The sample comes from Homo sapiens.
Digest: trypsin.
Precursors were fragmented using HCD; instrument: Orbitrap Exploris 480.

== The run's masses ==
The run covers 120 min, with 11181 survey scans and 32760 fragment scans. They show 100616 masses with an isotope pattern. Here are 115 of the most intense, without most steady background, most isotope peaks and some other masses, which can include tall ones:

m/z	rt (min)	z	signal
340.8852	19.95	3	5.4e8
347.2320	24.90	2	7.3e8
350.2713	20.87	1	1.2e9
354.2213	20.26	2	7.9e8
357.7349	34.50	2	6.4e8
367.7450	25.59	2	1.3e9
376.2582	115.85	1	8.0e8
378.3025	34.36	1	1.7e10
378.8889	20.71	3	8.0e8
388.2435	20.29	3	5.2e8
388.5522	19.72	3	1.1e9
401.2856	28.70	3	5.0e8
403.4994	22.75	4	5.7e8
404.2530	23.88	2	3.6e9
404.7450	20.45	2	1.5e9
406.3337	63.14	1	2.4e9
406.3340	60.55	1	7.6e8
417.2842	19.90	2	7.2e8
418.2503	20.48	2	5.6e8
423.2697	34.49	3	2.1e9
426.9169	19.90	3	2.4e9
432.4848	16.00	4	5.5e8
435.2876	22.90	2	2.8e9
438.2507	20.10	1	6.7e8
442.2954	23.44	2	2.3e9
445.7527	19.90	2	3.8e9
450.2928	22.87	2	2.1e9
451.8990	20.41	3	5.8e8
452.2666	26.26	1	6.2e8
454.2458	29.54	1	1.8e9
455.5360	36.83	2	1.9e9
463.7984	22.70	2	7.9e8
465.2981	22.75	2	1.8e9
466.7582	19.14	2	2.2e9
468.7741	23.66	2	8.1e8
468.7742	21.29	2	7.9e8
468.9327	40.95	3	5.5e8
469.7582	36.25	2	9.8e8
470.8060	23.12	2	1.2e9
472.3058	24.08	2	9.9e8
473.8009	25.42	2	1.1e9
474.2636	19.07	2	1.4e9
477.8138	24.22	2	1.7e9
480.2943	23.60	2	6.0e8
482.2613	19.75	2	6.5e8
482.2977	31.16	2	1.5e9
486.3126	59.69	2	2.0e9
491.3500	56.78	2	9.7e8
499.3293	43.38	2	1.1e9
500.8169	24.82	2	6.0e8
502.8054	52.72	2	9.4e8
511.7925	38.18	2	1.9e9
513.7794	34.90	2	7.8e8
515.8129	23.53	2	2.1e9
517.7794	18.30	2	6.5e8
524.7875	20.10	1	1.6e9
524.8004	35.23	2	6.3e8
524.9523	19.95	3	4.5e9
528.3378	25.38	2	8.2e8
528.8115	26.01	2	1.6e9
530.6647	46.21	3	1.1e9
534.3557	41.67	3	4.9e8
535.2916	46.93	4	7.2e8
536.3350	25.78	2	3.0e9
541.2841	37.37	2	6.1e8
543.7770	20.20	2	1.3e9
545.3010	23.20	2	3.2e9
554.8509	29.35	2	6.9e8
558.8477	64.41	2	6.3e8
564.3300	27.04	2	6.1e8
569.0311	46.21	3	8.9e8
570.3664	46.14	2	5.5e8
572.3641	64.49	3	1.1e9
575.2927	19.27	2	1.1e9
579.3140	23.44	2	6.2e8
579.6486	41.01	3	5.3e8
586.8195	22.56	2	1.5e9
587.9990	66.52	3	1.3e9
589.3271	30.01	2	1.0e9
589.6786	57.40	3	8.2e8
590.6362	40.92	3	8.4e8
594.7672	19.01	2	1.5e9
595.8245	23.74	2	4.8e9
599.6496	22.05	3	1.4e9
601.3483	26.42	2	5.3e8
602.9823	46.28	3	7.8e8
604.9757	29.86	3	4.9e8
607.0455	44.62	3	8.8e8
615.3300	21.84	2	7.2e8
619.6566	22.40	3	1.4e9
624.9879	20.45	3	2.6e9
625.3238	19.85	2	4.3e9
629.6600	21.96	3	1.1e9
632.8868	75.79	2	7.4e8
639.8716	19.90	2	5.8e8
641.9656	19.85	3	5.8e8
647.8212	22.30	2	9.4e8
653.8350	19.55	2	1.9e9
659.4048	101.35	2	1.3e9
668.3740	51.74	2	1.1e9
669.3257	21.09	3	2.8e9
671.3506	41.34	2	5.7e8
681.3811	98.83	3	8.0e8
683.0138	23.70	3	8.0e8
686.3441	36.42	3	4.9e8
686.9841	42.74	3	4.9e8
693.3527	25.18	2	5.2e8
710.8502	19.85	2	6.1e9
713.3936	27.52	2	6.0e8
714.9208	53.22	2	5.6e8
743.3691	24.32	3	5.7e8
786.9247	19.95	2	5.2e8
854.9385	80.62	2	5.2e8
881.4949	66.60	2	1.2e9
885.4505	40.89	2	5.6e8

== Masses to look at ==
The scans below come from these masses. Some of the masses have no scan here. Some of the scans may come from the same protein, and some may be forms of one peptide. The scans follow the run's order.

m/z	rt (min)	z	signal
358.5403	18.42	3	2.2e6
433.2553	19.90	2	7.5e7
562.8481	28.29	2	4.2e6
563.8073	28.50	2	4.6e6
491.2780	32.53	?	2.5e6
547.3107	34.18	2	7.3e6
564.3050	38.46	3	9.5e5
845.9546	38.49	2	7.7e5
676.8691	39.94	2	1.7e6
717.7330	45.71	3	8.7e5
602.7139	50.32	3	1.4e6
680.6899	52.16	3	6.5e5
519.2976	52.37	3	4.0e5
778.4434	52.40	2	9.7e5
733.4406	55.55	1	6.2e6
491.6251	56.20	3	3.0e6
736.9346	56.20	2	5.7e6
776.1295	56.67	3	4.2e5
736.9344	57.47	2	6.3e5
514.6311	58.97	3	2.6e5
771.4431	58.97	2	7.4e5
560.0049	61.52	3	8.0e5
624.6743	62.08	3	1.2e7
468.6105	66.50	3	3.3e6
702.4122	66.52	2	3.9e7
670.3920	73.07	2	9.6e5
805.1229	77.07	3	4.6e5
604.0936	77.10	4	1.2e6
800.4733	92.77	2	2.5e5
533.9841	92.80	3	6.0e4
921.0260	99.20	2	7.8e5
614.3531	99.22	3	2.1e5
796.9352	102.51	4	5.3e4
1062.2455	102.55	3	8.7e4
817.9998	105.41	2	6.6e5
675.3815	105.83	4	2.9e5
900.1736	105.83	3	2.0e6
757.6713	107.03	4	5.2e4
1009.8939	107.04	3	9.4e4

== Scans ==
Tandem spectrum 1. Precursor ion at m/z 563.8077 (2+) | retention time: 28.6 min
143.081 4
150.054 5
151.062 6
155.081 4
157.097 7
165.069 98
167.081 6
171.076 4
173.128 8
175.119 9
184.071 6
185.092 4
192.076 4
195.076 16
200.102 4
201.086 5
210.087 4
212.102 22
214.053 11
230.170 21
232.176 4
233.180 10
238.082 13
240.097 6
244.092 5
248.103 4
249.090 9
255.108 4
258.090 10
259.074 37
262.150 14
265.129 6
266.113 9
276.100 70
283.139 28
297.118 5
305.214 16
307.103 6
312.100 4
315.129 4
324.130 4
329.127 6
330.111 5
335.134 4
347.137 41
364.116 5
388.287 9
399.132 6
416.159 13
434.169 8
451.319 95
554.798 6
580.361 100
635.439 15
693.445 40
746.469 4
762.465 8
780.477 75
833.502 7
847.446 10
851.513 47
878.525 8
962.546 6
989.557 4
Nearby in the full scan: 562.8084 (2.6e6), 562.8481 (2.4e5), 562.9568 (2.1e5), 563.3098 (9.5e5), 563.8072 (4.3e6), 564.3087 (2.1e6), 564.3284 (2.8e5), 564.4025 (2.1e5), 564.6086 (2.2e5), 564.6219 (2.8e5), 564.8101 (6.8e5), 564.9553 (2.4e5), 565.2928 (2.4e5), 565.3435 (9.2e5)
Explained peaks:
y(1) +K(+304.21) 451.319
y(2) +E 580.361
y(3) +I 693.445
y(4) +S 780.477
y(5) +A 851.513
b(2) +M(+15.99)Q 276.100
b(3) +A 347.137
b(4) +S 434.169
y(4)-H2O 762.465
y(5)-H2O 833.502
y(6)-NH3 962.546
b(2)-CH4SO 212.102
b(2)-H2O 258.090
b(2)-NH3 259.074
b(3)-CH4SO 283.139
b(3)-H2O 329.127
b(3)-NH3 330.111
b(4)-H2O 416.159
a(2) 248.103
precursor-H2O^2+ 554.798
QA internal 200.102
tag ion 305.214
Putative peptide: M(+15.99)QASIEK(+304.21)
Posterior probability: 0.99

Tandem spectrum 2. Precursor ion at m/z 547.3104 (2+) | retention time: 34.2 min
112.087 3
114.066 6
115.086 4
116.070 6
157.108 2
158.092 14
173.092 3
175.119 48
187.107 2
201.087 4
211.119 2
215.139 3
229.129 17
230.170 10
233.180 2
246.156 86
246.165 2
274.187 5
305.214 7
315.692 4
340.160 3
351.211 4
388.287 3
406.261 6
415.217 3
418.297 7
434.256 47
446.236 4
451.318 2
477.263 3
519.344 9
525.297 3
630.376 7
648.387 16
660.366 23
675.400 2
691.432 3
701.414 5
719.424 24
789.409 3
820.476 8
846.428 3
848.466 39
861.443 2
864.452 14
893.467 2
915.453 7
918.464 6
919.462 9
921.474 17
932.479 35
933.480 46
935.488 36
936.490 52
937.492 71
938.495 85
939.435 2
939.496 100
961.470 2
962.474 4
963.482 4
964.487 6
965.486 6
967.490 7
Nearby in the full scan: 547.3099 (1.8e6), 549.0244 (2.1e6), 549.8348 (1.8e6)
Explained peaks:
y(1) +R 175.119
y(2) +A 246.156
y(4) +AE 446.236
y(6) +LT 660.366
b(1) +(+304.21)-E 434.256
b(3) +LT 648.387
b(4) +A 719.424
b(5) +E 848.466
y(1)-H2O 157.108
y(1)-NH3 158.092
y(2)-NH3 229.129
b(3)-H2O 630.376
b(4)-H2O 701.414
a(1) 406.261
a(2) 519.344
a(4) 691.432
a(5) 820.476
LTAE internal 415.217
immonium R-NH3 112.087
tag ion 305.214
Putative peptide: (+304.21)-ELTAEAR
Posterior probability: 0.95

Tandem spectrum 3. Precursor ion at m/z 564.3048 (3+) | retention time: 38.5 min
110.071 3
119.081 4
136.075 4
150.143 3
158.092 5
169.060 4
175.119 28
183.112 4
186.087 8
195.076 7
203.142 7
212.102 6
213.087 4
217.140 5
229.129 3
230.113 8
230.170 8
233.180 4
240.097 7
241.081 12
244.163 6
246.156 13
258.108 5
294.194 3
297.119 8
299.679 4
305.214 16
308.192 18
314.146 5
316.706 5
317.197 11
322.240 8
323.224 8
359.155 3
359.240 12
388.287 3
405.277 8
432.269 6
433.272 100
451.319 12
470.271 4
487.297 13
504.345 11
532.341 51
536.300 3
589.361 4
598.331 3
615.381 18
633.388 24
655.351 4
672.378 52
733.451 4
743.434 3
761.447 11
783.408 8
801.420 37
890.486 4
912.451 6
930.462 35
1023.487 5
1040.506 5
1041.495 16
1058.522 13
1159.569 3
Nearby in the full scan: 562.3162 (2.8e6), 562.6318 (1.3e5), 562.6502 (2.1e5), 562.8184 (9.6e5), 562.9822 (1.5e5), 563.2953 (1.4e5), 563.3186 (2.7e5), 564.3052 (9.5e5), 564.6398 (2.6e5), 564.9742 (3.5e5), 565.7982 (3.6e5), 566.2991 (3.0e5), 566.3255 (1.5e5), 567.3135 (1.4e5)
Explained peaks:
y(1) +R 175.119
y(2) +A 246.156
y(3) +L 359.240
y(4) +Q 487.297
y(6) +GQ 672.378
y(7) +E 801.420
y(8) +E 930.462
y(9) +Q 1058.522
y(10) +T 1159.569
b(1) +(+304.21)-Q 433.272
b(2) +V 532.341
b(3) +T 633.388
b(4) +Q 761.447
b(5) +E 890.486
y(1)-NH3 158.092
y(2)-NH3 229.129
y(4)-NH3 470.271
y(5)-NH3 598.331
y(6)-NH3 655.351
y(7)-H2O 783.408
y(8)-H2O 912.451
y(9)-H2O 1040.506
y(9)-NH3 1041.495
b(3)-H2O 615.381
b(4)-H2O 743.434
a(1) 405.277
a(2) 504.345
a(4) 733.451
GQ internal 186.087
TQ-H2O internal 212.102
TQ internal 230.113
QE-H2O internal 240.097
QE internal 258.108
GQQ internal 314.146
TQE internal 359.155
tag ion 305.214
Putative peptide: (+304.21)-QVTQEEGQQLAR
Posterior probability: 0.99

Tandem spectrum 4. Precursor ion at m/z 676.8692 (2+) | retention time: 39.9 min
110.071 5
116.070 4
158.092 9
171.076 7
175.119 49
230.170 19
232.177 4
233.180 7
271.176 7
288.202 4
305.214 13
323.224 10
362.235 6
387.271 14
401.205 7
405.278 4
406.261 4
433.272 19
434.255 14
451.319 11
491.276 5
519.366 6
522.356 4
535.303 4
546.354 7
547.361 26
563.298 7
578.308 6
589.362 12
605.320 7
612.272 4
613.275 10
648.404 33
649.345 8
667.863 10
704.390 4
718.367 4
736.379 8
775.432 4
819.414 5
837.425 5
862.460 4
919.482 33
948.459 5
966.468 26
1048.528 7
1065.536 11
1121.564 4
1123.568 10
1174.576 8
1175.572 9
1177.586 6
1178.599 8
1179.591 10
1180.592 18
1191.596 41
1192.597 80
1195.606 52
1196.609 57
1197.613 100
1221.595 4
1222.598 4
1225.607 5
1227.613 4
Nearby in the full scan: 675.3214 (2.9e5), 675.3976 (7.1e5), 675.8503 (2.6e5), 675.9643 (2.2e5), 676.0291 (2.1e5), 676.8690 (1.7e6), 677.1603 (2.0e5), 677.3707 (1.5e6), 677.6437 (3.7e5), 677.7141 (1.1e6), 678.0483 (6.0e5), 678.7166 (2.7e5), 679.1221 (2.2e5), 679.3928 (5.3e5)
Explained peaks:
y(1) +R 175.119
y(2) +L 288.202
y(3) +V 387.271
y(6) +STE 704.390
y(7) +A 775.432
y(8) +S 862.460
y(9) +G 919.482
b(1) +(+304.21)-E 434.255
b(2) +G 491.276
b(3) +S 578.308
b(4) +A 649.345
b(5) +S 736.379
b(6) +T 837.425
b(7) +E 966.468
b(8) +V 1065.536
y(1)-NH3 158.092
y(2)-NH3 271.176
b(5)-H2O 718.367
b(6)-H2O 819.414
b(7)-H2O 948.459
a(1) 406.261
precursor-H2O^2+ 667.863
tag ion 305.214
Putative peptide: (+304.21)-EGSASTEVLR
Posterior probability: 0.99

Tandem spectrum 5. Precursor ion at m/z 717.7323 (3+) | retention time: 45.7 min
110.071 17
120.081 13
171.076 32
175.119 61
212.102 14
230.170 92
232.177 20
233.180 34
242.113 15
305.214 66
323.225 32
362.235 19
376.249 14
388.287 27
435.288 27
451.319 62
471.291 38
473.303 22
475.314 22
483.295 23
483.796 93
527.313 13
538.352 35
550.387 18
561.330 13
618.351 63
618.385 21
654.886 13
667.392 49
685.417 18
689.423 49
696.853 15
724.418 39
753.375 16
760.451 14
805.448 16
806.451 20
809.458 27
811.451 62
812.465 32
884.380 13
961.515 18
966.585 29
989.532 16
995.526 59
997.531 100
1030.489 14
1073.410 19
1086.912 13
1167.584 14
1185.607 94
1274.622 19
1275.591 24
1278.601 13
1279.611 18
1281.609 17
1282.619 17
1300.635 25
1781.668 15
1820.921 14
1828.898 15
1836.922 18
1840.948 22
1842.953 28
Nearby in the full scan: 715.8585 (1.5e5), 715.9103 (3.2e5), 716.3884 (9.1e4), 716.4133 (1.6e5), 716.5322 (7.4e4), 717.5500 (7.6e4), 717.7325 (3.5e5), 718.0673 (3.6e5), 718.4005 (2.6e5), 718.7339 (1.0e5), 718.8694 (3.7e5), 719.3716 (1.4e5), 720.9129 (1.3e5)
Explained peaks:
y(1) +K(+304.21) 451.319
y(2) +S 538.352
y(3) +E 667.392
y(4) +G 724.418
y(5) +S 811.451
y(6) +W 997.531
y(8) +ST 1185.607
y(9) +N(+0.98) 1300.635
b(1) +(+304.21)-G 362.235
b(4) +GK(+304.21)N(+0.98) 966.585
b(4)^2+ 483.796
b(5)^2+ +S 527.313
y(8)-H2O 1167.584
y(9)-H2O 1282.619
tag ion 305.214
Putative peptide: (+304.21)-GGK(+304.21)N(+0.98)STWSGESK(+304.21)
Posterior probability: 0.99

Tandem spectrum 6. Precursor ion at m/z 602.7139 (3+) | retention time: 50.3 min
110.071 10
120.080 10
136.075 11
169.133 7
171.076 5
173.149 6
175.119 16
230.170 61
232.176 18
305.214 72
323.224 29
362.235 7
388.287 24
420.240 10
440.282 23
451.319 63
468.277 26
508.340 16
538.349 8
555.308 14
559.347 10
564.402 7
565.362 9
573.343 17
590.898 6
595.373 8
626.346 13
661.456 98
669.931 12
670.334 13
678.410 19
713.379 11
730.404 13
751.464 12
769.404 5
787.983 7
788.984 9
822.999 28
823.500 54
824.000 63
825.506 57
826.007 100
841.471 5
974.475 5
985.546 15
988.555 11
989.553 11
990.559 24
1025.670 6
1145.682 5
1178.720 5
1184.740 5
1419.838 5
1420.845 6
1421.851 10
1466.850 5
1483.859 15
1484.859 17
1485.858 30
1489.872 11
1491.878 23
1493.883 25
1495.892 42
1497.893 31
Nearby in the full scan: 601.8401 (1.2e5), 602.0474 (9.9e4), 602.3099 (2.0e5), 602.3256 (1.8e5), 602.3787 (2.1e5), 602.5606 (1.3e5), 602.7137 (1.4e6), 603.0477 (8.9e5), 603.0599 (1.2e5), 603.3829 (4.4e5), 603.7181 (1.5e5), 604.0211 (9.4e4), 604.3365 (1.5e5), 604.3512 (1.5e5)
Explained peaks:
y(1) +K(+304.21) 451.319
y(2) +L 564.402
y(3) +P 661.456
y(5)^2+ +SK(+304.21) 590.898
y(7)^2+ +SA 669.931
b(1) +(+304.21)-Y 468.277
b(2) +S 555.308
b(3) +A 626.346
b(4) +S 713.379
b(5) +K(+304.21) 1145.682
b(5)^2+ 573.343
b(7)^2+ +PL 678.410
a(1) 440.282
immonium Y 136.075
tag ion 305.214
Putative peptide: (+304.21)-YSASK(+304.21)PLK(+304.21)
Posterior probability: 0.99

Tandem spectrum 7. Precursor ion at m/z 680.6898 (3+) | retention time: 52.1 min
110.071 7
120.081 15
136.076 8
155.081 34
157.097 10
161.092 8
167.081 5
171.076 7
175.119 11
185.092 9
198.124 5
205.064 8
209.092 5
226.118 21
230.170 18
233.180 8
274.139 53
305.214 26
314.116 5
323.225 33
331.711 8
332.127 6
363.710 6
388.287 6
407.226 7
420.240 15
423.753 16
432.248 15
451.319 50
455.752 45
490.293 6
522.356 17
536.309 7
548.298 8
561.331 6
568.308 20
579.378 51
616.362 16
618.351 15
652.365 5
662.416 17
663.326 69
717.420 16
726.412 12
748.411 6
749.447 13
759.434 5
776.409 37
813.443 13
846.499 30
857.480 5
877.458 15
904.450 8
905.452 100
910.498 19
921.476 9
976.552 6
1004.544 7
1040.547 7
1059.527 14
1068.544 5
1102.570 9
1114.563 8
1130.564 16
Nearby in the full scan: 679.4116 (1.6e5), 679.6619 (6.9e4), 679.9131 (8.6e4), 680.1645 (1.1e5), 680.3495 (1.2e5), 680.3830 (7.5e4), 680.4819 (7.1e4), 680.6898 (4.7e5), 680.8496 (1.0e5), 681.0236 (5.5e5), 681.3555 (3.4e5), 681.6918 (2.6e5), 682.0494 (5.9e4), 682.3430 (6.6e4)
Explained peaks:
y(1) +K(+304.21) 451.319
y(2) +A 522.356
y(3) +G 579.378
y(4) +M(+15.99) 726.412
y(4)^2+ 363.710
y(5) +S 813.443
y(5)^2+ 407.226
y(6) +P 910.498
y(6)^2+ 455.752
y(9)^2+ +PGA 568.308
b(1) +(+304.21)-D 420.240
b(2) +Q 548.298
b(3) +D 663.326
b(4) +L 776.409
b(5) +E 905.452
b(7) +PG 1059.527
b(8) +A 1130.564
y(4)-CH4SO 662.416
y(4)-CH4SO^2+ 331.711
y(5)-CH4SO 749.447
y(6)-CH4SO 846.499
y(6)-CH4SO^2+ 423.753
y(9)-CH4SO^2+ 536.309
a(4) 748.411
a(5) 877.458
a(8) 1102.570
PG internal 155.081
PS-CO internal 157.097
PS-H2O internal 167.081
PS internal 185.092
M(+15.99)G internal 205.064
PGA internal 226.118
PSM(+15.99)-H2O internal 314.116
PSM(+15.99) internal 332.127
tag ion 305.214
Putative peptide: (+304.21)-DQDLEPGAPSM(+15.99)GAK(+304.21)
Posterior probability: 0.99

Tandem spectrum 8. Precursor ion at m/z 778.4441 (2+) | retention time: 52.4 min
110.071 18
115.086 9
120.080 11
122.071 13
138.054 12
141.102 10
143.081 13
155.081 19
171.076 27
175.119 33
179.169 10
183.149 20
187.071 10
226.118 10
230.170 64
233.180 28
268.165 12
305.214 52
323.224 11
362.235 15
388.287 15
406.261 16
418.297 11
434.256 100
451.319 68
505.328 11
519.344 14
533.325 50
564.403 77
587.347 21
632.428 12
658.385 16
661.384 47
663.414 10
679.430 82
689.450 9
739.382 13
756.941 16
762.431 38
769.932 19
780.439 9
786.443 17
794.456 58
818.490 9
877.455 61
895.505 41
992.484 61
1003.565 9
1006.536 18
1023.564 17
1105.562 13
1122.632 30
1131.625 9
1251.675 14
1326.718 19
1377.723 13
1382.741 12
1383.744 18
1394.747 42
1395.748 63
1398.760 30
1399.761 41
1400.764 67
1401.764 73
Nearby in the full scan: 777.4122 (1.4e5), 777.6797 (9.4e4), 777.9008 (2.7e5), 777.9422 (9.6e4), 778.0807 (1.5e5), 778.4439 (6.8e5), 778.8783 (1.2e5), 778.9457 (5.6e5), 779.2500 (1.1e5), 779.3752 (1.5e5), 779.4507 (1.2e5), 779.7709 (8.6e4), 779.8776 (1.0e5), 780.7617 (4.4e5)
Explained peaks:
y(1) +K(+304.21) 451.319
y(2) +L 564.403
y(3) +D 679.430
y(4) +N(+0.98) 794.456
y(5) +T 895.505
y(6) +Q 1023.564
y(7) +V 1122.632
b(1) +(+304.21)-E 434.256
b(2) +V 533.325
b(3) +Q 661.384
b(4) +T 762.431
b(5) +N(+0.98) 877.455
b(6) +D 992.484
b(7) +L 1105.562
y(6)-NH3 1006.536
a(1) 406.261
a(2) 505.328
precursor-NH3^2+ 769.932
tag ion 305.214
Putative peptide: (+304.21)-EVQTN(+0.98)DLK(+304.21)
Posterior probability: 0.99

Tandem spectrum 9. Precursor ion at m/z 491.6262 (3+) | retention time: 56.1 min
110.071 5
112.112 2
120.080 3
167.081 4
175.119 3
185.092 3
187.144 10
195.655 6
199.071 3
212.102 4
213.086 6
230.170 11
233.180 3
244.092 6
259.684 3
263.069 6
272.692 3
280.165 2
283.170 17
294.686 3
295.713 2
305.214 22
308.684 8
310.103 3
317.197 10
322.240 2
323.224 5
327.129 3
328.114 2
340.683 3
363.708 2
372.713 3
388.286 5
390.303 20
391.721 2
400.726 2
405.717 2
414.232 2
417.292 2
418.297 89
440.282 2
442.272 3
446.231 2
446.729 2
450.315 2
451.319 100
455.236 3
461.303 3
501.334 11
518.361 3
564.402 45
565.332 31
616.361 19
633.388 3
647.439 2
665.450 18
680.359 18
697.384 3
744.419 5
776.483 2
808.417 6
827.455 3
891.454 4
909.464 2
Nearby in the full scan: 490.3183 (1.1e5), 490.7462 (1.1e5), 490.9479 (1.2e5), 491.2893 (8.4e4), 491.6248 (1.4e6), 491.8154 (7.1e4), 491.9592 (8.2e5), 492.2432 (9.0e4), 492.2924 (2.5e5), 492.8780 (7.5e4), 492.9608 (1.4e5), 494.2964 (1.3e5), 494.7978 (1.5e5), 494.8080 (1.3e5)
Explained peaks:
y(1) +K(+304.21) 451.319
y(2) +L 564.402
y(3) +T 665.450
b(1) +(+304.21)-I 418.297
b(2) +M(+15.99) 565.332
b(3) +D 680.359
b(4) +Q 808.417
b(5) +T 909.464
y(3)-H2O 647.439
y(4)-NH3 776.483
b(2)-CH4SO 501.334
b(3)-CH4SO 616.361
b(4)-CH4SO 744.419
b(5)-H2O 891.454
a(1) 390.303
DQ internal 244.092
M(+15.99)D internal 263.069
tag ion 305.214
Putative peptide: (+304.21)-IM(+15.99)DQTLK(+304.21)
Posterior probability: 0.99

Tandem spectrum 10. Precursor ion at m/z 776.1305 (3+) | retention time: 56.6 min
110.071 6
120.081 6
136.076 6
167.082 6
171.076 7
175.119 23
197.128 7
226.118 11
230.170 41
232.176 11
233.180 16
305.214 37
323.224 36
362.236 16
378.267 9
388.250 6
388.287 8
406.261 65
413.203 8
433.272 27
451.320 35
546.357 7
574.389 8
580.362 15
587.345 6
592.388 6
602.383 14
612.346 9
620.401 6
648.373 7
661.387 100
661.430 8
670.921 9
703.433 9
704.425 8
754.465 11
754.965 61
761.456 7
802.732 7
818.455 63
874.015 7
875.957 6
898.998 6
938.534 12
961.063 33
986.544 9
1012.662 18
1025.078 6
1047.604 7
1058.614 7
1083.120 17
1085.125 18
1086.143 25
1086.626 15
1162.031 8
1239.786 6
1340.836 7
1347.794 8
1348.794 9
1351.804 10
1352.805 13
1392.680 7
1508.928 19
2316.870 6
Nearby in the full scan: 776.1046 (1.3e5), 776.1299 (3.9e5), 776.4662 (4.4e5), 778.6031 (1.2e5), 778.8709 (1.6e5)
Explained peaks:
y(1) +K(+304.21) 451.320
y(2) +E 580.362
y(3) +K(+304.21) 1012.662
y(6) +GAV 1239.786
y(6)^2+ 620.401
y(7) +T 1340.836
y(7)^2+ 670.921
y(9) +PA 1508.928
y(9)^2+ 754.965
y(13)^2+ 961.063
b(1) +(+304.21)-T 406.261
b(3) +PV 602.383
b(4) +T 703.433
b(5) +D 818.455
b(7) +PA 986.544
b(12)^2+ 874.015
b(13)^2+ +E 938.534
a(1) 378.267
a(3) 574.389
PVTD internal 413.203
tag ion 305.214
Putative peptide: (+304.21)-TPVTDPATGAVK(+304.21)EK(+304.21)
Posterior probability: 0.99

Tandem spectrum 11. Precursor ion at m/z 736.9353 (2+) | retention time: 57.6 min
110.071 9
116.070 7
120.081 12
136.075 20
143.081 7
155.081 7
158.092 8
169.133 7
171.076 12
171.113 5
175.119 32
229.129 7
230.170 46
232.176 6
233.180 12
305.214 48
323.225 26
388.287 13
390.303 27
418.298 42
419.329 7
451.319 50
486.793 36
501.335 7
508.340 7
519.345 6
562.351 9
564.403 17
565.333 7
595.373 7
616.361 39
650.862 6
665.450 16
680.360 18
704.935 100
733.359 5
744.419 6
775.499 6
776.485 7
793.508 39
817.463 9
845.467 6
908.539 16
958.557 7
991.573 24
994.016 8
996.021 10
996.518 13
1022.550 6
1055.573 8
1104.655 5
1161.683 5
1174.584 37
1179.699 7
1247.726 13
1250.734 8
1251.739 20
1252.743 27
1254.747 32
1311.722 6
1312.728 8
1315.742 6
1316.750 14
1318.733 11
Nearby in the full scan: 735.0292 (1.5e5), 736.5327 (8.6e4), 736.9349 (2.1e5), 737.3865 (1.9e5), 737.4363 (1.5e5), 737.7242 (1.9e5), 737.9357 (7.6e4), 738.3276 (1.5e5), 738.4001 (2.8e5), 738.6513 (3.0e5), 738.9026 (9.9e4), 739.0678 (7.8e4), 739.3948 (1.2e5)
Same neutral mass as scan 9, in a different charge state. Shared peaks include scan 9's b(1), b(2), b(3), y(1), y(2) and y(3).
Explained peaks:
y(1) +K(+304.21) 451.319
y(2) +L 564.403
y(3) +T 665.450
y(4) +Q 793.508
y(5) +D 908.539
y(6) +M(+15.99) 1055.573
b(1) +(+304.21)-I 418.298
b(2) +M(+15.99) 565.333
b(3) +D 680.360
b(6) +QTL 1022.550
y(4)-H2O 775.499
y(4)-NH3 776.485
y(6)-CH4SO 991.573
b(2)-CH4SO 501.335
b(3)-CH4SO 616.361
b(4)-CH4SO 744.419
b(5)-CH4SO 845.467
b(6)-CH4SO 958.557
a(1) 390.303
precursor-CH4SO^2+ 704.935
tag ion 305.214
Putative peptide: (+304.21)-IM(+15.99)DQTLK(+304.21)
Posterior probability: 0.99

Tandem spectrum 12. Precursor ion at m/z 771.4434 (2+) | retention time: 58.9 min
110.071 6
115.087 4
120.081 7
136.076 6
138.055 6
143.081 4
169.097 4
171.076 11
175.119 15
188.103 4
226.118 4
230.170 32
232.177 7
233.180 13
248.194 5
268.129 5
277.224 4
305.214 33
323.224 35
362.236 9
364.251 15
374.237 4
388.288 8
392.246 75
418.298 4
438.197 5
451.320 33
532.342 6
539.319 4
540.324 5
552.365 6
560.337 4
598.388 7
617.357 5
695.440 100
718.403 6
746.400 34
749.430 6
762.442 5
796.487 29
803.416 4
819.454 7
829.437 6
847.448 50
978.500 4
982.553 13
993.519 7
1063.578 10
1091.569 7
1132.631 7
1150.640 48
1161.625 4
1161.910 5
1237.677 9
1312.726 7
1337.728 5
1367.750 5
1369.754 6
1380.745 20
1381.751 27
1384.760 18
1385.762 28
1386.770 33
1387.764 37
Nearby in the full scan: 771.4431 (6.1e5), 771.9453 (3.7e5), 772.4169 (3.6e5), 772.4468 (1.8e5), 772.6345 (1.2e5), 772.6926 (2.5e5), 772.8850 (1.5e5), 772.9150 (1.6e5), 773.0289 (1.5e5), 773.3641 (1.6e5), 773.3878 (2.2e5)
Explained peaks:
y(1) +K(+304.21) 451.320
y(2) +F 598.388
y(3) +P 695.440
y(4) +T 796.487
y(6) +GE 982.553
y(8) +PA 1150.640
b(1) +(+304.21)-S 392.246
b(3) +PA 560.337
b(4) +G 617.357
b(5) +E 746.400
b(6) +T 847.448
b(8) +PF 1091.569
y(8)-H2O 1132.631
b(6)-H2O 829.437
a(1) 364.251
a(3) 532.342
a(5) 718.403
a(6) 819.454
a(8) 1063.578
precursor-H2O^2+ 762.442
PA internal 169.097
PAG internal 226.118
immonium F 120.081
tag ion 305.214
Putative peptide: (+304.21)-SPAGETPFK(+304.21)
Posterior probability: 0.99

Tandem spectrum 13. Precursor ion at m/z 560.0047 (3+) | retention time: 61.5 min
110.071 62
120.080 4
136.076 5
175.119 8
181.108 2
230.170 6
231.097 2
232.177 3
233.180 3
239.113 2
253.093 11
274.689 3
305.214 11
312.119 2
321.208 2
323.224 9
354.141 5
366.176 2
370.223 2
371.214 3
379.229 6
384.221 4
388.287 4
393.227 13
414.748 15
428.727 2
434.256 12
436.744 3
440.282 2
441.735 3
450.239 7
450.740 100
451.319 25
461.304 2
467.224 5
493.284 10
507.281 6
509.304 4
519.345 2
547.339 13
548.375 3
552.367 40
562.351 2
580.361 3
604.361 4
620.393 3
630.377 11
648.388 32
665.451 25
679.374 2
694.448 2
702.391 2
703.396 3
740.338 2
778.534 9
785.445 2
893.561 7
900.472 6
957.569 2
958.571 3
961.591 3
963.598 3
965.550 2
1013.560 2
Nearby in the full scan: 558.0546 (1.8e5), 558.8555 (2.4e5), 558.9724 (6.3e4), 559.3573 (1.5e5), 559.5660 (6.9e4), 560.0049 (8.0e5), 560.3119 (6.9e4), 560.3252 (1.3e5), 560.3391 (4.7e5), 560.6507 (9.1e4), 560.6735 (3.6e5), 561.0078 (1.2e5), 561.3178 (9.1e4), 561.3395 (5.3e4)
Explained peaks:
y(1) +K(+304.21) 451.319
y(2) +T 552.367
y(3) +I 665.451
y(4) +I 778.534
y(5) +D 893.561
b(1) +(+304.21)-E 434.256
b(2) +L 547.339
b(3) +T 648.388
b(4) +H 785.445
b(4)^2+ 393.227
b(5) +D 900.472
b(5)^2+ 450.740
b(6) +I 1013.560
b(6)^2+ 507.281
b(3)-H2O 630.377
b(4)-H2O^2+ 384.221
b(5)-H2O^2+ 441.735
a(2) 519.345
a(3) 620.393
TH internal 239.113
HD internal 253.093
THD internal 354.141
HDI internal 366.176
LTHD internal 467.224
immonium H 110.071
tag ion 305.214
Putative peptide: (+304.21)-ELTHDIITK(+304.21)
Posterior probability: 0.99

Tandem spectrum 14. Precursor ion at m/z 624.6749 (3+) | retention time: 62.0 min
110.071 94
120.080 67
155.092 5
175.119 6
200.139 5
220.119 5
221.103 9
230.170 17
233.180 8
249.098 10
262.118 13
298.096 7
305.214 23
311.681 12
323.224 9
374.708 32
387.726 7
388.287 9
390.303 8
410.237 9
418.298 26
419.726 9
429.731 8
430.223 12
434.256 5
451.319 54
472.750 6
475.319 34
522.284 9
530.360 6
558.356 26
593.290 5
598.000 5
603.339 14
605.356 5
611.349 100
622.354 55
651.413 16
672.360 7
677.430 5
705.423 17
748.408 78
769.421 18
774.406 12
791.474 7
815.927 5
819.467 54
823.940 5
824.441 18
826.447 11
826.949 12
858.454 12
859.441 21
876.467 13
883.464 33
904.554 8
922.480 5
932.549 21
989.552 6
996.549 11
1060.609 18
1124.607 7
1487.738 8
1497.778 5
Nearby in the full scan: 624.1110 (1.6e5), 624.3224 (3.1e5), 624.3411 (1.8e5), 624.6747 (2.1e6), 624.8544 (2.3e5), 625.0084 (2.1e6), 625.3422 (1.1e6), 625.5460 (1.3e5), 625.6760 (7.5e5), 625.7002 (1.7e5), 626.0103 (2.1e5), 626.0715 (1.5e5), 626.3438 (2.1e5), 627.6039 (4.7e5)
Explained peaks:
y(1) +K(+304.21) 451.319
y(2) +C(+57.02) 611.349
y(3) +H 748.408
y(3)^2+ 374.708
y(4) +Q 876.467
y(5) +I 989.552
b(1) +(+304.21)-L 418.298
b(2) +G 475.319
b(3) +M(+15.99) 622.354
b(4) +F 769.421
b(5) +N 883.464
b(6) +I 996.549
b(7) +Q 1124.607
y(4)-H2O 858.454
y(4)-NH3 859.441
y(4)-NH3^2+ 430.223
b(3)-CH4SO 558.356
b(4)-CH4SO 705.423
b(5)-CH4SO 819.467
b(6)-CH4SO 932.549
b(7)-CH4SO 1060.609
a(1) 390.303
precursor-CH4SO^3+ 603.339
FN internal 262.118
HC(+57.02) internal 298.096
immonium H 110.071
immonium F 120.080
tag ion 305.214
Putative peptide: (+304.21)-LGM(+15.99)FNIQHC(+57.02)K(+304.21)
Posterior probability: 0.99

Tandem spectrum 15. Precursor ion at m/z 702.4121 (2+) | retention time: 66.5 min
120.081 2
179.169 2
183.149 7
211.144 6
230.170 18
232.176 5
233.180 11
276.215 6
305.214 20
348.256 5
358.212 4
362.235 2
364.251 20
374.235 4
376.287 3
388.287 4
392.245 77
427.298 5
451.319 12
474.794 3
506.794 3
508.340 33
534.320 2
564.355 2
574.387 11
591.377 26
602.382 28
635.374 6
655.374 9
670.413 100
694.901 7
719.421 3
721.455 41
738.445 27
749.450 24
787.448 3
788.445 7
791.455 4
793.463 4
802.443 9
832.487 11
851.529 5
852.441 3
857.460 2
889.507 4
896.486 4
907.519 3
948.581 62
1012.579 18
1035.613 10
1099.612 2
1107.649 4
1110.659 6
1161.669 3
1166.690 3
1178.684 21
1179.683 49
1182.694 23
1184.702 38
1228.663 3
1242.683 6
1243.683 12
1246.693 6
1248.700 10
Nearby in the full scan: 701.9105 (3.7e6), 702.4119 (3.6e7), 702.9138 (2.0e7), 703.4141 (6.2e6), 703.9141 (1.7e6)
Explained peaks:
y(1) +K(+304.21) 451.319
y(2) +G 508.340
y(3) +M(+15.99) 655.374
y(4) +F 802.443
y(6) +PL 1012.579
y(6)^2+ 506.794
b(1) +(+304.21)-S 392.245
b(3) +PL 602.382
b(4) +F 749.450
b(5) +M(+15.99) 896.486
y(3)-CH4SO 591.377
y(4)-CH4SO 738.445
y(5)-CH4SO 851.529
y(6)-CH4SO 948.581
y(6)-CH4SO^2+ 474.794
b(5)-CH4SO 832.487
b(6)-CH4SO 889.507
a(1) 364.251
a(3) 574.387
a(4) 721.455
precursor-CH4SO^2+ 670.413
PLF internal 358.212
immonium F 120.081
tag ion 305.214
Putative peptide: (+304.21)-SPLFM(+15.99)GK(+304.21)
Posterior probability: 0.99

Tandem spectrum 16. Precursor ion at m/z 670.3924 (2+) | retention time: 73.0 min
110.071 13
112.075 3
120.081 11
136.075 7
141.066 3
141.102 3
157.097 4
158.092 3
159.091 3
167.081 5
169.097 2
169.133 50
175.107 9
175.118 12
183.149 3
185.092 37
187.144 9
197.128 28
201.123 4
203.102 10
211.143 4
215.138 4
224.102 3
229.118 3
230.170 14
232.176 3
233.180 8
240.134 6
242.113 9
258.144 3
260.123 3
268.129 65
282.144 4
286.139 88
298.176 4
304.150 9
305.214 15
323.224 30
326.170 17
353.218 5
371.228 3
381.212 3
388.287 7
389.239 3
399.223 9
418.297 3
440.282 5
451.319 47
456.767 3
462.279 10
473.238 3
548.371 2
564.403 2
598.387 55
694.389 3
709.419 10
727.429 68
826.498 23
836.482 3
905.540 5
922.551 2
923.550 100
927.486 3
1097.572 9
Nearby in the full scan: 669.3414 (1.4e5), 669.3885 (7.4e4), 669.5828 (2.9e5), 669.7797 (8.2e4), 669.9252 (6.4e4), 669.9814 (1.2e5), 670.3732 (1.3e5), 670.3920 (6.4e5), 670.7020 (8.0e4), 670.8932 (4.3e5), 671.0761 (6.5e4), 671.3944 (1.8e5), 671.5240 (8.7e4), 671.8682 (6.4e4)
Explained peaks:
y(1) +K(+304.21) 451.319
y(2) +F 598.387
y(3) +E 727.429
y(4) +V 826.498
y(5) +P 923.550
y(5)^2+ 462.279
b(2) +TT 203.102
b(3) +T 304.150
y(3)-H2O 709.419
y(5)-H2O 905.540
b(2)-H2O 185.092
b(3)-H2O 286.139
b(4)-H2O 399.223
a(2) 175.107
PV-CO internal 169.133
LP-CO internal 183.149
TL-CO internal 187.144
PV internal 197.128
VE-CO internal 201.123
LP internal 211.143
TL internal 215.138
VE internal 229.118
PVE internal 326.170
PVEF internal 473.238
immonium F 120.081
tag ion 305.214
Putative peptide: TTTLPVEFK(+304.21)
Posterior probability: 0.99

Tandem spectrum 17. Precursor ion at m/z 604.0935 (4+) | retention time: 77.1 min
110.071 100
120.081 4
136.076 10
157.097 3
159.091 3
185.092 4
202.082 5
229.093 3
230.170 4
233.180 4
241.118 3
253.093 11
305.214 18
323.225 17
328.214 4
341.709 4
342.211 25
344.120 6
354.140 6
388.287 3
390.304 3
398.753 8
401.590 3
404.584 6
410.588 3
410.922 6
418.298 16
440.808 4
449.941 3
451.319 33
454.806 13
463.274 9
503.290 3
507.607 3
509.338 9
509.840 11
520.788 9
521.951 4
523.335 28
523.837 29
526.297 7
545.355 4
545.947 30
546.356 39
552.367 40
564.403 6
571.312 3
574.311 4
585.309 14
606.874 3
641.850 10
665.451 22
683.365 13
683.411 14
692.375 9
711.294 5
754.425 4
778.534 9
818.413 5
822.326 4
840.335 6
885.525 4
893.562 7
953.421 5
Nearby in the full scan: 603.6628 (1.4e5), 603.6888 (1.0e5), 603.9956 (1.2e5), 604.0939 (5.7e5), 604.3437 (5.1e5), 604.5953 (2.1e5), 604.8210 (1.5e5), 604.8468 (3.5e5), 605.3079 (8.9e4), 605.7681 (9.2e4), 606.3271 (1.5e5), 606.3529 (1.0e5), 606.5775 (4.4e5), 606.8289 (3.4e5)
Against scan 13, the neutral mass is about 735.35 Da heavier. Recurring here: scan 13's y(1), y(2), y(3), y(4) and y(5). Moved by the same mass, divided by the ion's charge: scan 13's b(5)^2+ to 818.413 (b(11)^2+ here).
Explained peaks:
y(1) +K(+304.21) 451.319
y(2) +T 552.367
y(3) +I 665.451
y(4) +I 778.534
y(5) +D 893.562
b(1) +(+304.21)-L 418.298
b(2) +Q 546.356
b(3) +H 683.411
b(3)^2+ 342.211
b(4)^2+ +L 398.753
b(5)^2+ +E 463.274
b(6)^2+ +N(+0.98) 520.788
b(7)^2+ +E 585.309
b(8)^2+ +L 641.850
b(9)^2+ +T 692.375
b(10)^3+ +H 507.607
b(11)^2+ +D 818.413
b(11)^3+ 545.947
b(9)-H2O^2+ 683.365
a(1) 390.304
HD internal 253.093
THD internal 354.140
immonium H 110.071
tag ion 305.214
Putative peptide: (+304.21)-LQHLEN(+0.98)ELTHDIITK(+304.21)
Posterior probability: 0.99

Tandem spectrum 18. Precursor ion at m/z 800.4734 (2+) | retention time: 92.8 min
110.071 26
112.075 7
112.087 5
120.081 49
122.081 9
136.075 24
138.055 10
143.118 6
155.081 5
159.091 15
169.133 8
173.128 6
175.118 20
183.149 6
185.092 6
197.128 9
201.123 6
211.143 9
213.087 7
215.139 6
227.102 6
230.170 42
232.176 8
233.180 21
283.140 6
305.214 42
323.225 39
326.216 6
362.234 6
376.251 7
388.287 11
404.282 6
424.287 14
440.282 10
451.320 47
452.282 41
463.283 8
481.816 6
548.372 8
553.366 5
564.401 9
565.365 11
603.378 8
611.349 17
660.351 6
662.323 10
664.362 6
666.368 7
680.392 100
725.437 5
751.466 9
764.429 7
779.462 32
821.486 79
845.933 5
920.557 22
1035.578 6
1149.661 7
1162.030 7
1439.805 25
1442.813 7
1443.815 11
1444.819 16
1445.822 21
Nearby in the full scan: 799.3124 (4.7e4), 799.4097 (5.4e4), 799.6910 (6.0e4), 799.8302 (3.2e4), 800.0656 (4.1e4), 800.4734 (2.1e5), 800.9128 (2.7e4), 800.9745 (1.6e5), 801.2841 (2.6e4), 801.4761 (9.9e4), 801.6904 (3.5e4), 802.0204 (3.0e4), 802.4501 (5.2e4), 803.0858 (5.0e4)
Explained peaks:
y(1) +K(+304.21) 451.320
y(2) +C(+57.02) 611.349
y(4) +PL 821.486
y(5) +V 920.557
y(6) +D 1035.578
b(1) +(+304.21)-F 452.282
b(2) +L 565.365
b(3) +D 680.392
b(4) +V 779.462
a(1) 424.287
a(4) 751.466
VP-CO internal 169.133
PL-CO internal 183.149
VP internal 197.128
PL internal 211.143
immonium F 120.081
tag ion 305.214
Putative peptide: (+304.21)-FLDVPLC(+57.02)K(+304.21)
Posterior probability: 0.99

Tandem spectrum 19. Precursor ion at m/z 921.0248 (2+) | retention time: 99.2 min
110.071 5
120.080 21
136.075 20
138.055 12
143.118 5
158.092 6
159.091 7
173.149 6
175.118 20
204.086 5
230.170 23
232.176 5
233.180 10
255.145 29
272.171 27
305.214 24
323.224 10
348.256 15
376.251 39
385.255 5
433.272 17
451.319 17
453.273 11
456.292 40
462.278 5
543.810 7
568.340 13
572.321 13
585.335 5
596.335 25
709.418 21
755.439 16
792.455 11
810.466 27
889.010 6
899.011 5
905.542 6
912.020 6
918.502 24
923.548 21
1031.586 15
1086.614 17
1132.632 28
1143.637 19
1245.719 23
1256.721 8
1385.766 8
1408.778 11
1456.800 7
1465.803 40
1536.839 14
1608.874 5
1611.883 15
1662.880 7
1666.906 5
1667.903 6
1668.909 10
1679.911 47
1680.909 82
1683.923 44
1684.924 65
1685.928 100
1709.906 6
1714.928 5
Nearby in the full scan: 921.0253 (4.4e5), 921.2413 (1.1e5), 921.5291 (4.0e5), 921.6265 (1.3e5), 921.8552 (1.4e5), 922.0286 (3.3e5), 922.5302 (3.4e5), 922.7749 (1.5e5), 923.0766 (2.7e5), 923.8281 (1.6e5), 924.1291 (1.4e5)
Explained peaks:
y(1) +R 175.118
y(2) +P 272.171
y(3) +L 385.255
y(4) +A 456.292
y(5) +E 585.335
y(7) +GI 755.439
y(8) +Y 918.502
y(9) +L 1031.586
y(10) +T 1132.632
y(11) +L 1245.719
y(12) +Y 1408.778
y(13) +G 1465.803
b(1) +(+304.21)-A 376.251
b(2) +G 433.272
b(3) +Y 596.335
b(4) +L 709.418
b(5) +T 810.466
b(6) +L 923.548
b(7) +Y 1086.614
b(8) +G 1143.637
b(9) +I 1256.721
b(10) +E 1385.766
b(11) +A 1456.800
y(1)-NH3 158.092
y(2)-NH3 255.145
b(5)-H2O 792.455
b(6)-H2O 905.542
a(1) 348.256
a(3) 568.340
precursor-H2O^2+ 912.020
immonium Y 136.075
tag ion 305.214
Putative peptide: (+304.21)-AGYLTLYGIEALPR
Posterior probability: 0.99

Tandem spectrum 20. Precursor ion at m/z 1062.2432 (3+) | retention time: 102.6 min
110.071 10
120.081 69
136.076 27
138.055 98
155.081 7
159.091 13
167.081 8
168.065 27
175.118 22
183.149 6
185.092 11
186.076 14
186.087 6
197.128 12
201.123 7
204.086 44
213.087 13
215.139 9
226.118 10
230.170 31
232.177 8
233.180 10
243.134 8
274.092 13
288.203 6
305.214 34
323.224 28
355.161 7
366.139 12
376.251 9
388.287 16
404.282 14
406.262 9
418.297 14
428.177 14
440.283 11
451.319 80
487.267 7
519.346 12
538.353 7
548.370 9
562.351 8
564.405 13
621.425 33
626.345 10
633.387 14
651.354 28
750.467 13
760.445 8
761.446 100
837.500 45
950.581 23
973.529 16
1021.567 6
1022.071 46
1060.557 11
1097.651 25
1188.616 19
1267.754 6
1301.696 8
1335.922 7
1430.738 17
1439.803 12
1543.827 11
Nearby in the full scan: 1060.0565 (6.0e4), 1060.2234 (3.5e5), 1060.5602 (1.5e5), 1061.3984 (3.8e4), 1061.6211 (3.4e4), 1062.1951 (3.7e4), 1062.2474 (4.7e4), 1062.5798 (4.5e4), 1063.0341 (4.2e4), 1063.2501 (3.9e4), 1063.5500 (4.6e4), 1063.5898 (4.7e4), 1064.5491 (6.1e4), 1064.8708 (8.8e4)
Explained peaks:
y(1) +K(+304.21) 451.319
y(2) +L 564.405
y(3) +G 621.425
y(4) +E 750.467
y(5) +S 837.500
y(6) +L 950.581
y(7) +F 1097.651
y(9) +GL 1267.754
y(11) +GN(+0.98) 1439.803
b(1) +(+304.21)-T 406.262
b(2) +L 519.346
b(3) +N 633.387
b(4) +Q 761.446
b(6) +PD 973.529
b(7) +S 1060.557
b(8) +Q 1188.616
b(9) +L 1301.696
b(10) +Q(+0.98) 1430.738
b(11) +L 1543.827
PD-CO internal 185.092
LT-H2O internal 197.128
LS internal 201.123
PD internal 213.087
LT internal 215.139
QP internal 226.118
LQ(+0.98) internal 243.134
QPDS internal 428.177
immonium F 120.081
tag ion 305.214
Putative peptide: (+304.21)-TLNQPDSQLQ(+0.98)LTTGN(+0.98)GLFLSEGLK(+304.21)
Posterior probability: 0.99

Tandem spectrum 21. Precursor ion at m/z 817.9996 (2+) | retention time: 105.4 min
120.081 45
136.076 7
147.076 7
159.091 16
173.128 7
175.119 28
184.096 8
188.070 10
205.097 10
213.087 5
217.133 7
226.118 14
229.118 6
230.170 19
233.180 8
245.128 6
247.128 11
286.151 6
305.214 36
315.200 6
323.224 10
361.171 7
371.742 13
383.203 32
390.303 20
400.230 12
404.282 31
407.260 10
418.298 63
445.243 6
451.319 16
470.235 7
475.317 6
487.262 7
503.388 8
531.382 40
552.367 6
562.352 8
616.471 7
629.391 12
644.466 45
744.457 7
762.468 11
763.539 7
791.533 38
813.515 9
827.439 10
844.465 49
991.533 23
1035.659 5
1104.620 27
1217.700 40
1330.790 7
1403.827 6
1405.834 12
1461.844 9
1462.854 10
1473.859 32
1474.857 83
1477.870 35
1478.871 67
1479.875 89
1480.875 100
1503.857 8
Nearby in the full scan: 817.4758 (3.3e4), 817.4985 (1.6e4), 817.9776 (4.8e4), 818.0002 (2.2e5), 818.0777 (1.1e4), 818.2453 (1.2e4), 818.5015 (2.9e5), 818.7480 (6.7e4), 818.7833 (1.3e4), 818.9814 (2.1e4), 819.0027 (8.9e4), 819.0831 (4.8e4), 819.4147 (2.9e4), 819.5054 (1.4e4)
Explained peaks:
y(1) +R 175.119
y(3) +PQ 400.230
y(4) +S 487.262
y(7) +PFL 844.465
y(8) +F 991.533
y(9) +L 1104.620
y(10) +L 1217.700
b(1) +(+304.21)-L 418.298
b(2) +L 531.382
b(3) +L 644.466
b(4) +F 791.533
b(6) +PF 1035.659
y(2)-NH3 286.151
y(3)-NH3 383.203
y(4)-NH3 470.235
y(7)-NH3 827.439
a(1) 390.303
a(2) 503.388
a(3) 616.471
a(4) 763.539
PFLS internal 445.243
immonium F 120.081
tag ion 305.214
Putative peptide: (+304.21)-LLLFPFLSPQR
Posterior probability: 0.99

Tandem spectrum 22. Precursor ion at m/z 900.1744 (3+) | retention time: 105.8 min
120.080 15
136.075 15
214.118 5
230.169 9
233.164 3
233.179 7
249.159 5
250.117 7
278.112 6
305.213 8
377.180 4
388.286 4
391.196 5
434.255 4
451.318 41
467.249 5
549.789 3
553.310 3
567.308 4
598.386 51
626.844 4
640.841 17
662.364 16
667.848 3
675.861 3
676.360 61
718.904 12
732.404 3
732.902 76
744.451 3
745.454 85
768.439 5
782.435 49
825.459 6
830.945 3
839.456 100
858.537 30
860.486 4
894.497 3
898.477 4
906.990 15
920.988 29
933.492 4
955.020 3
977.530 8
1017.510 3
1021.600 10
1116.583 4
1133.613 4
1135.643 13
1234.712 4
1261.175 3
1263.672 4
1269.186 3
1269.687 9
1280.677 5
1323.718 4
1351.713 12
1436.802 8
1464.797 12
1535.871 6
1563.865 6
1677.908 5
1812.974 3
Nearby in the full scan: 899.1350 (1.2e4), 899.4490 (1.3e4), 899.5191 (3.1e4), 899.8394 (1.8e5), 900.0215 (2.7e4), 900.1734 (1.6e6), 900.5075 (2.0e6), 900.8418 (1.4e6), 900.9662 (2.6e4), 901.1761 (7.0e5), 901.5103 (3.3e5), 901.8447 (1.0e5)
Explained peaks:
y(1) +K(+304.21) 451.318
y(2) +F 598.386
y(3) +F 745.454
y(4) +I 858.537
y(5) +Y 1021.600
y(6) +N 1135.643
y(7) +V 1234.712
b(1) +(+304.21)-E 434.255
b(3) +LD 662.364
b(5) +RD 933.492
b(5)^2+ 467.249
b(7) +TV 1133.613
b(7)^2+ 567.308
b(8) +F 1280.677
b(8)^2+ 640.841
b(9) +A 1351.713
b(9)^2+ 676.360
b(10) +L 1464.797
b(10)^2+ 732.902
b(11) +V 1563.865
b(11)^2+ 782.435
b(12) +N 1677.908
b(12)^2+ 839.456
b(13)^2+ +Y 920.988
b(14)^2+ +I 977.530
b(6)-NH3 1017.510
b(7)-NH3 1116.583
b(9)-NH3^2+ 667.848
b(12)-NH3^2+ 830.945
a(9) 1323.718
a(10) 1436.802
a(11) 1535.871
precursor-NH3^3+ 894.497
VN internal 214.118
NY-CO internal 250.117
NY internal 278.112
VNY internal 377.180
NYI internal 391.196
immonium F 120.080
immonium Y 136.075
tag ion 305.213
Putative peptide: (+304.21)-ELDRDTVFALVNYIFFK(+304.21)
Posterior probability: 0.99

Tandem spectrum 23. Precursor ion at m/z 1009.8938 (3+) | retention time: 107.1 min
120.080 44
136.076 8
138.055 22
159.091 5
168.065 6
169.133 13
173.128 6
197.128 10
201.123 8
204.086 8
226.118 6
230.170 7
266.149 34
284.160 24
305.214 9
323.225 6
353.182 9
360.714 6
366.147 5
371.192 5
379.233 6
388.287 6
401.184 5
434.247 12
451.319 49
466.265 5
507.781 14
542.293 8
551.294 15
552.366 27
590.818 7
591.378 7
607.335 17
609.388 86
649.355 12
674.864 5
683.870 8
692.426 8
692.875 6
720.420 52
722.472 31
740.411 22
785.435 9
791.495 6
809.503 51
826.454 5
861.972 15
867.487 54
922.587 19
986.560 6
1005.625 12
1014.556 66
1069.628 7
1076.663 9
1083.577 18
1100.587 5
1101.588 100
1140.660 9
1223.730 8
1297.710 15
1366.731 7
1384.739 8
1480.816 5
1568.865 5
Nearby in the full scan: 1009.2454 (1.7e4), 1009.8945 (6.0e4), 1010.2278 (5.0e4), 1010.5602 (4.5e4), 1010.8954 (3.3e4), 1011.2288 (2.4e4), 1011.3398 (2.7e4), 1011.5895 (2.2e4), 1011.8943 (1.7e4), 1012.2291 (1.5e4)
Explained peaks:
y(1) +K(+304.21) 451.319
y(2) +T 552.366
y(3) +G 609.388
y(4) +L 722.472
y(5) +S 809.503
y(6) +L 922.587
y(7) +M(+15.99) 1069.628
y(8) +A 1140.660
b(3) +(+304.21)-STN 607.335
b(4) +I 720.420
b(5) +F 867.487
b(6) +F 1014.556
b(7) +S 1101.588
b(9) +PV 1297.710
b(10) +S 1384.739
b(12) +IA 1568.865
y(3)-H2O 591.378
y(5)-H2O 791.495
y(7)-CH4SO 1005.625
y(8)-CH4SO 1076.663
y(9)-CH4SO 1223.730
b(7)-H2O 1083.577
b(10)-H2O 1366.731
a(4) 692.426
a(6) 986.560
PV-CO internal 169.133
SI-CO internal 173.128
PV internal 197.128
SI internal 201.123
SPV-H2O internal 266.149
SPV internal 284.160
FAM(+15.99) internal 366.147
SPVS internal 371.192
immonium F 120.080
tag ion 305.214
Putative peptide: (+304.21)-STNIFFSPVSIATAFAM(+15.99)LSLGTK(+304.21)
Posterior probability: 0.99

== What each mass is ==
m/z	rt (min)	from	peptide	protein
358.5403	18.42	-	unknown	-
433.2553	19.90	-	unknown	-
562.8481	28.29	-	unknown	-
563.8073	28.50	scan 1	M(+15.99)QASIEK(+304.21)	NPM1
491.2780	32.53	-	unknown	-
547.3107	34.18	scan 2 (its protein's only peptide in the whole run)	(+304.21)-ELTAEAR	LIMS2 (rests on one peptide)
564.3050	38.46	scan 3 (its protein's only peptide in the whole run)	(+304.21)-QVTQEEGQQLAR	RRAS2 (rests on one peptide)
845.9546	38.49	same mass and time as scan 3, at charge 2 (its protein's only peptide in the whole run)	(+304.21)-QVTQEEGQQLAR	RRAS2 (rests on one peptide)
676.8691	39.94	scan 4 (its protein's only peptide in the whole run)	(+304.21)-EGSASTEVLR	SNRNP200 (rests on one peptide)
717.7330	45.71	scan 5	(+304.21)-GGK(+304.21)N(+0.98)STWSGESK(+304.21)	NCL
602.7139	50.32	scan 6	(+304.21)-YSASK(+304.21)PLK(+304.21)	AHCY
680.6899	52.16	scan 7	(+304.21)-DQDLEPGAPSM(+15.99)GAK(+304.21)	EPRS1
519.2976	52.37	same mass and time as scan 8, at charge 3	(+304.21)-EVQTN(+0.98)DLK(+304.21)	RPS3A
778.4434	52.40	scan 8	(+304.21)-EVQTN(+0.98)DLK(+304.21)	RPS3A
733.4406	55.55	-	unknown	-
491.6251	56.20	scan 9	(+304.21)-IM(+15.99)DQTLK(+304.21)	TPM1 (or a close relative)
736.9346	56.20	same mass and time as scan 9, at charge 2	(+304.21)-IM(+15.99)DQTLK(+304.21)	TPM1 (or a close relative)
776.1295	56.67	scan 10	(+304.21)-TPVTDPATGAVK(+304.21)EK(+304.21)	ACADVL
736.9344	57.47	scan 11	(+304.21)-IM(+15.99)DQTLK(+304.21)	TPM1 (or a close relative)
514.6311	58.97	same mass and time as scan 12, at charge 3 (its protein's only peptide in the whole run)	(+304.21)-SPAGETPFK(+304.21)	POGLUT3 (rests on one peptide)
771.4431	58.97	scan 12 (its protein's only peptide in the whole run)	(+304.21)-SPAGETPFK(+304.21)	POGLUT3 (rests on one peptide)
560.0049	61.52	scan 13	(+304.21)-ELTHDIITK(+304.21)	SERPINA1
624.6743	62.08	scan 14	(+304.21)-LGM(+15.99)FNIQHC(+57.02)K(+304.21)	SERPINA1
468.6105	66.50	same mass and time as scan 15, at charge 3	(+304.21)-SPLFM(+15.99)GK(+304.21)	SERPINA1
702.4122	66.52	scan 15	(+304.21)-SPLFM(+15.99)GK(+304.21)	SERPINA1
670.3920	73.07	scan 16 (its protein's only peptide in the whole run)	TTTLPVEFK(+304.21)	CCN2 (rests on one peptide)
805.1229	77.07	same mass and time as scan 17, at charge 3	(+304.21)-LQHLEN(+0.98)ELTHDIITK(+304.21)	SERPINA1
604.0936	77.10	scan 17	(+304.21)-LQHLEN(+0.98)ELTHDIITK(+304.21)	SERPINA1
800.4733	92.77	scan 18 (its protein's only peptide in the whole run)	(+304.21)-FLDVPLC(+57.02)K(+304.21)	FOLR2 (rests on one peptide)
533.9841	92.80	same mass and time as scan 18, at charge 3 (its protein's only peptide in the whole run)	(+304.21)-FLDVPLC(+57.02)K(+304.21)	FOLR2 (rests on one peptide)
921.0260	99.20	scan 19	(+304.21)-AGYLTLYGIEALPR	PTGIS
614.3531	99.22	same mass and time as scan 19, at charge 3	(+304.21)-AGYLTLYGIEALPR	PTGIS
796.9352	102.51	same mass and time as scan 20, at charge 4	(+304.21)-TLNQPDSQLQ(+0.98)LTTGN(+0.98)GLFLSEGLK(+304.21)	SERPINA1
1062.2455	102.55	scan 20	(+304.21)-TLNQPDSQLQ(+0.98)LTTGN(+0.98)GLFLSEGLK(+304.21)	SERPINA1
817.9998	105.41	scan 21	(+304.21)-LLLFPFLSPQR	PTGIS
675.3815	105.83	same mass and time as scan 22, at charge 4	(+304.21)-ELDRDTVFALVNYIFFK(+304.21)	SERPINA1
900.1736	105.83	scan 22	(+304.21)-ELDRDTVFALVNYIFFK(+304.21)	SERPINA1
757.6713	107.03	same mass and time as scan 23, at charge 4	(+304.21)-STNIFFSPVSIATAFAM(+15.99)LSLGTK(+304.21)	SERPINA1
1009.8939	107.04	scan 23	(+304.21)-STNIFFSPVSIATAFAM(+15.99)LSLGTK(+304.21)	SERPINA1

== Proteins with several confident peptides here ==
- Scans 13, 14, 15, 17, 20, 22 and 23: 7 peptides of Alpha-1-antitrypsin (SERPINA1, P01009). These scans cover residues 71-93, 126-149, 199-215, 248-257, 284-298 and 405-411 of its 418 residues.
- Scans 19 and 21: 2 peptides of Prostacyclin synthase (PTGIS, Q16647). These scans cover residues 175-188 and 383-393 of its 500 residues.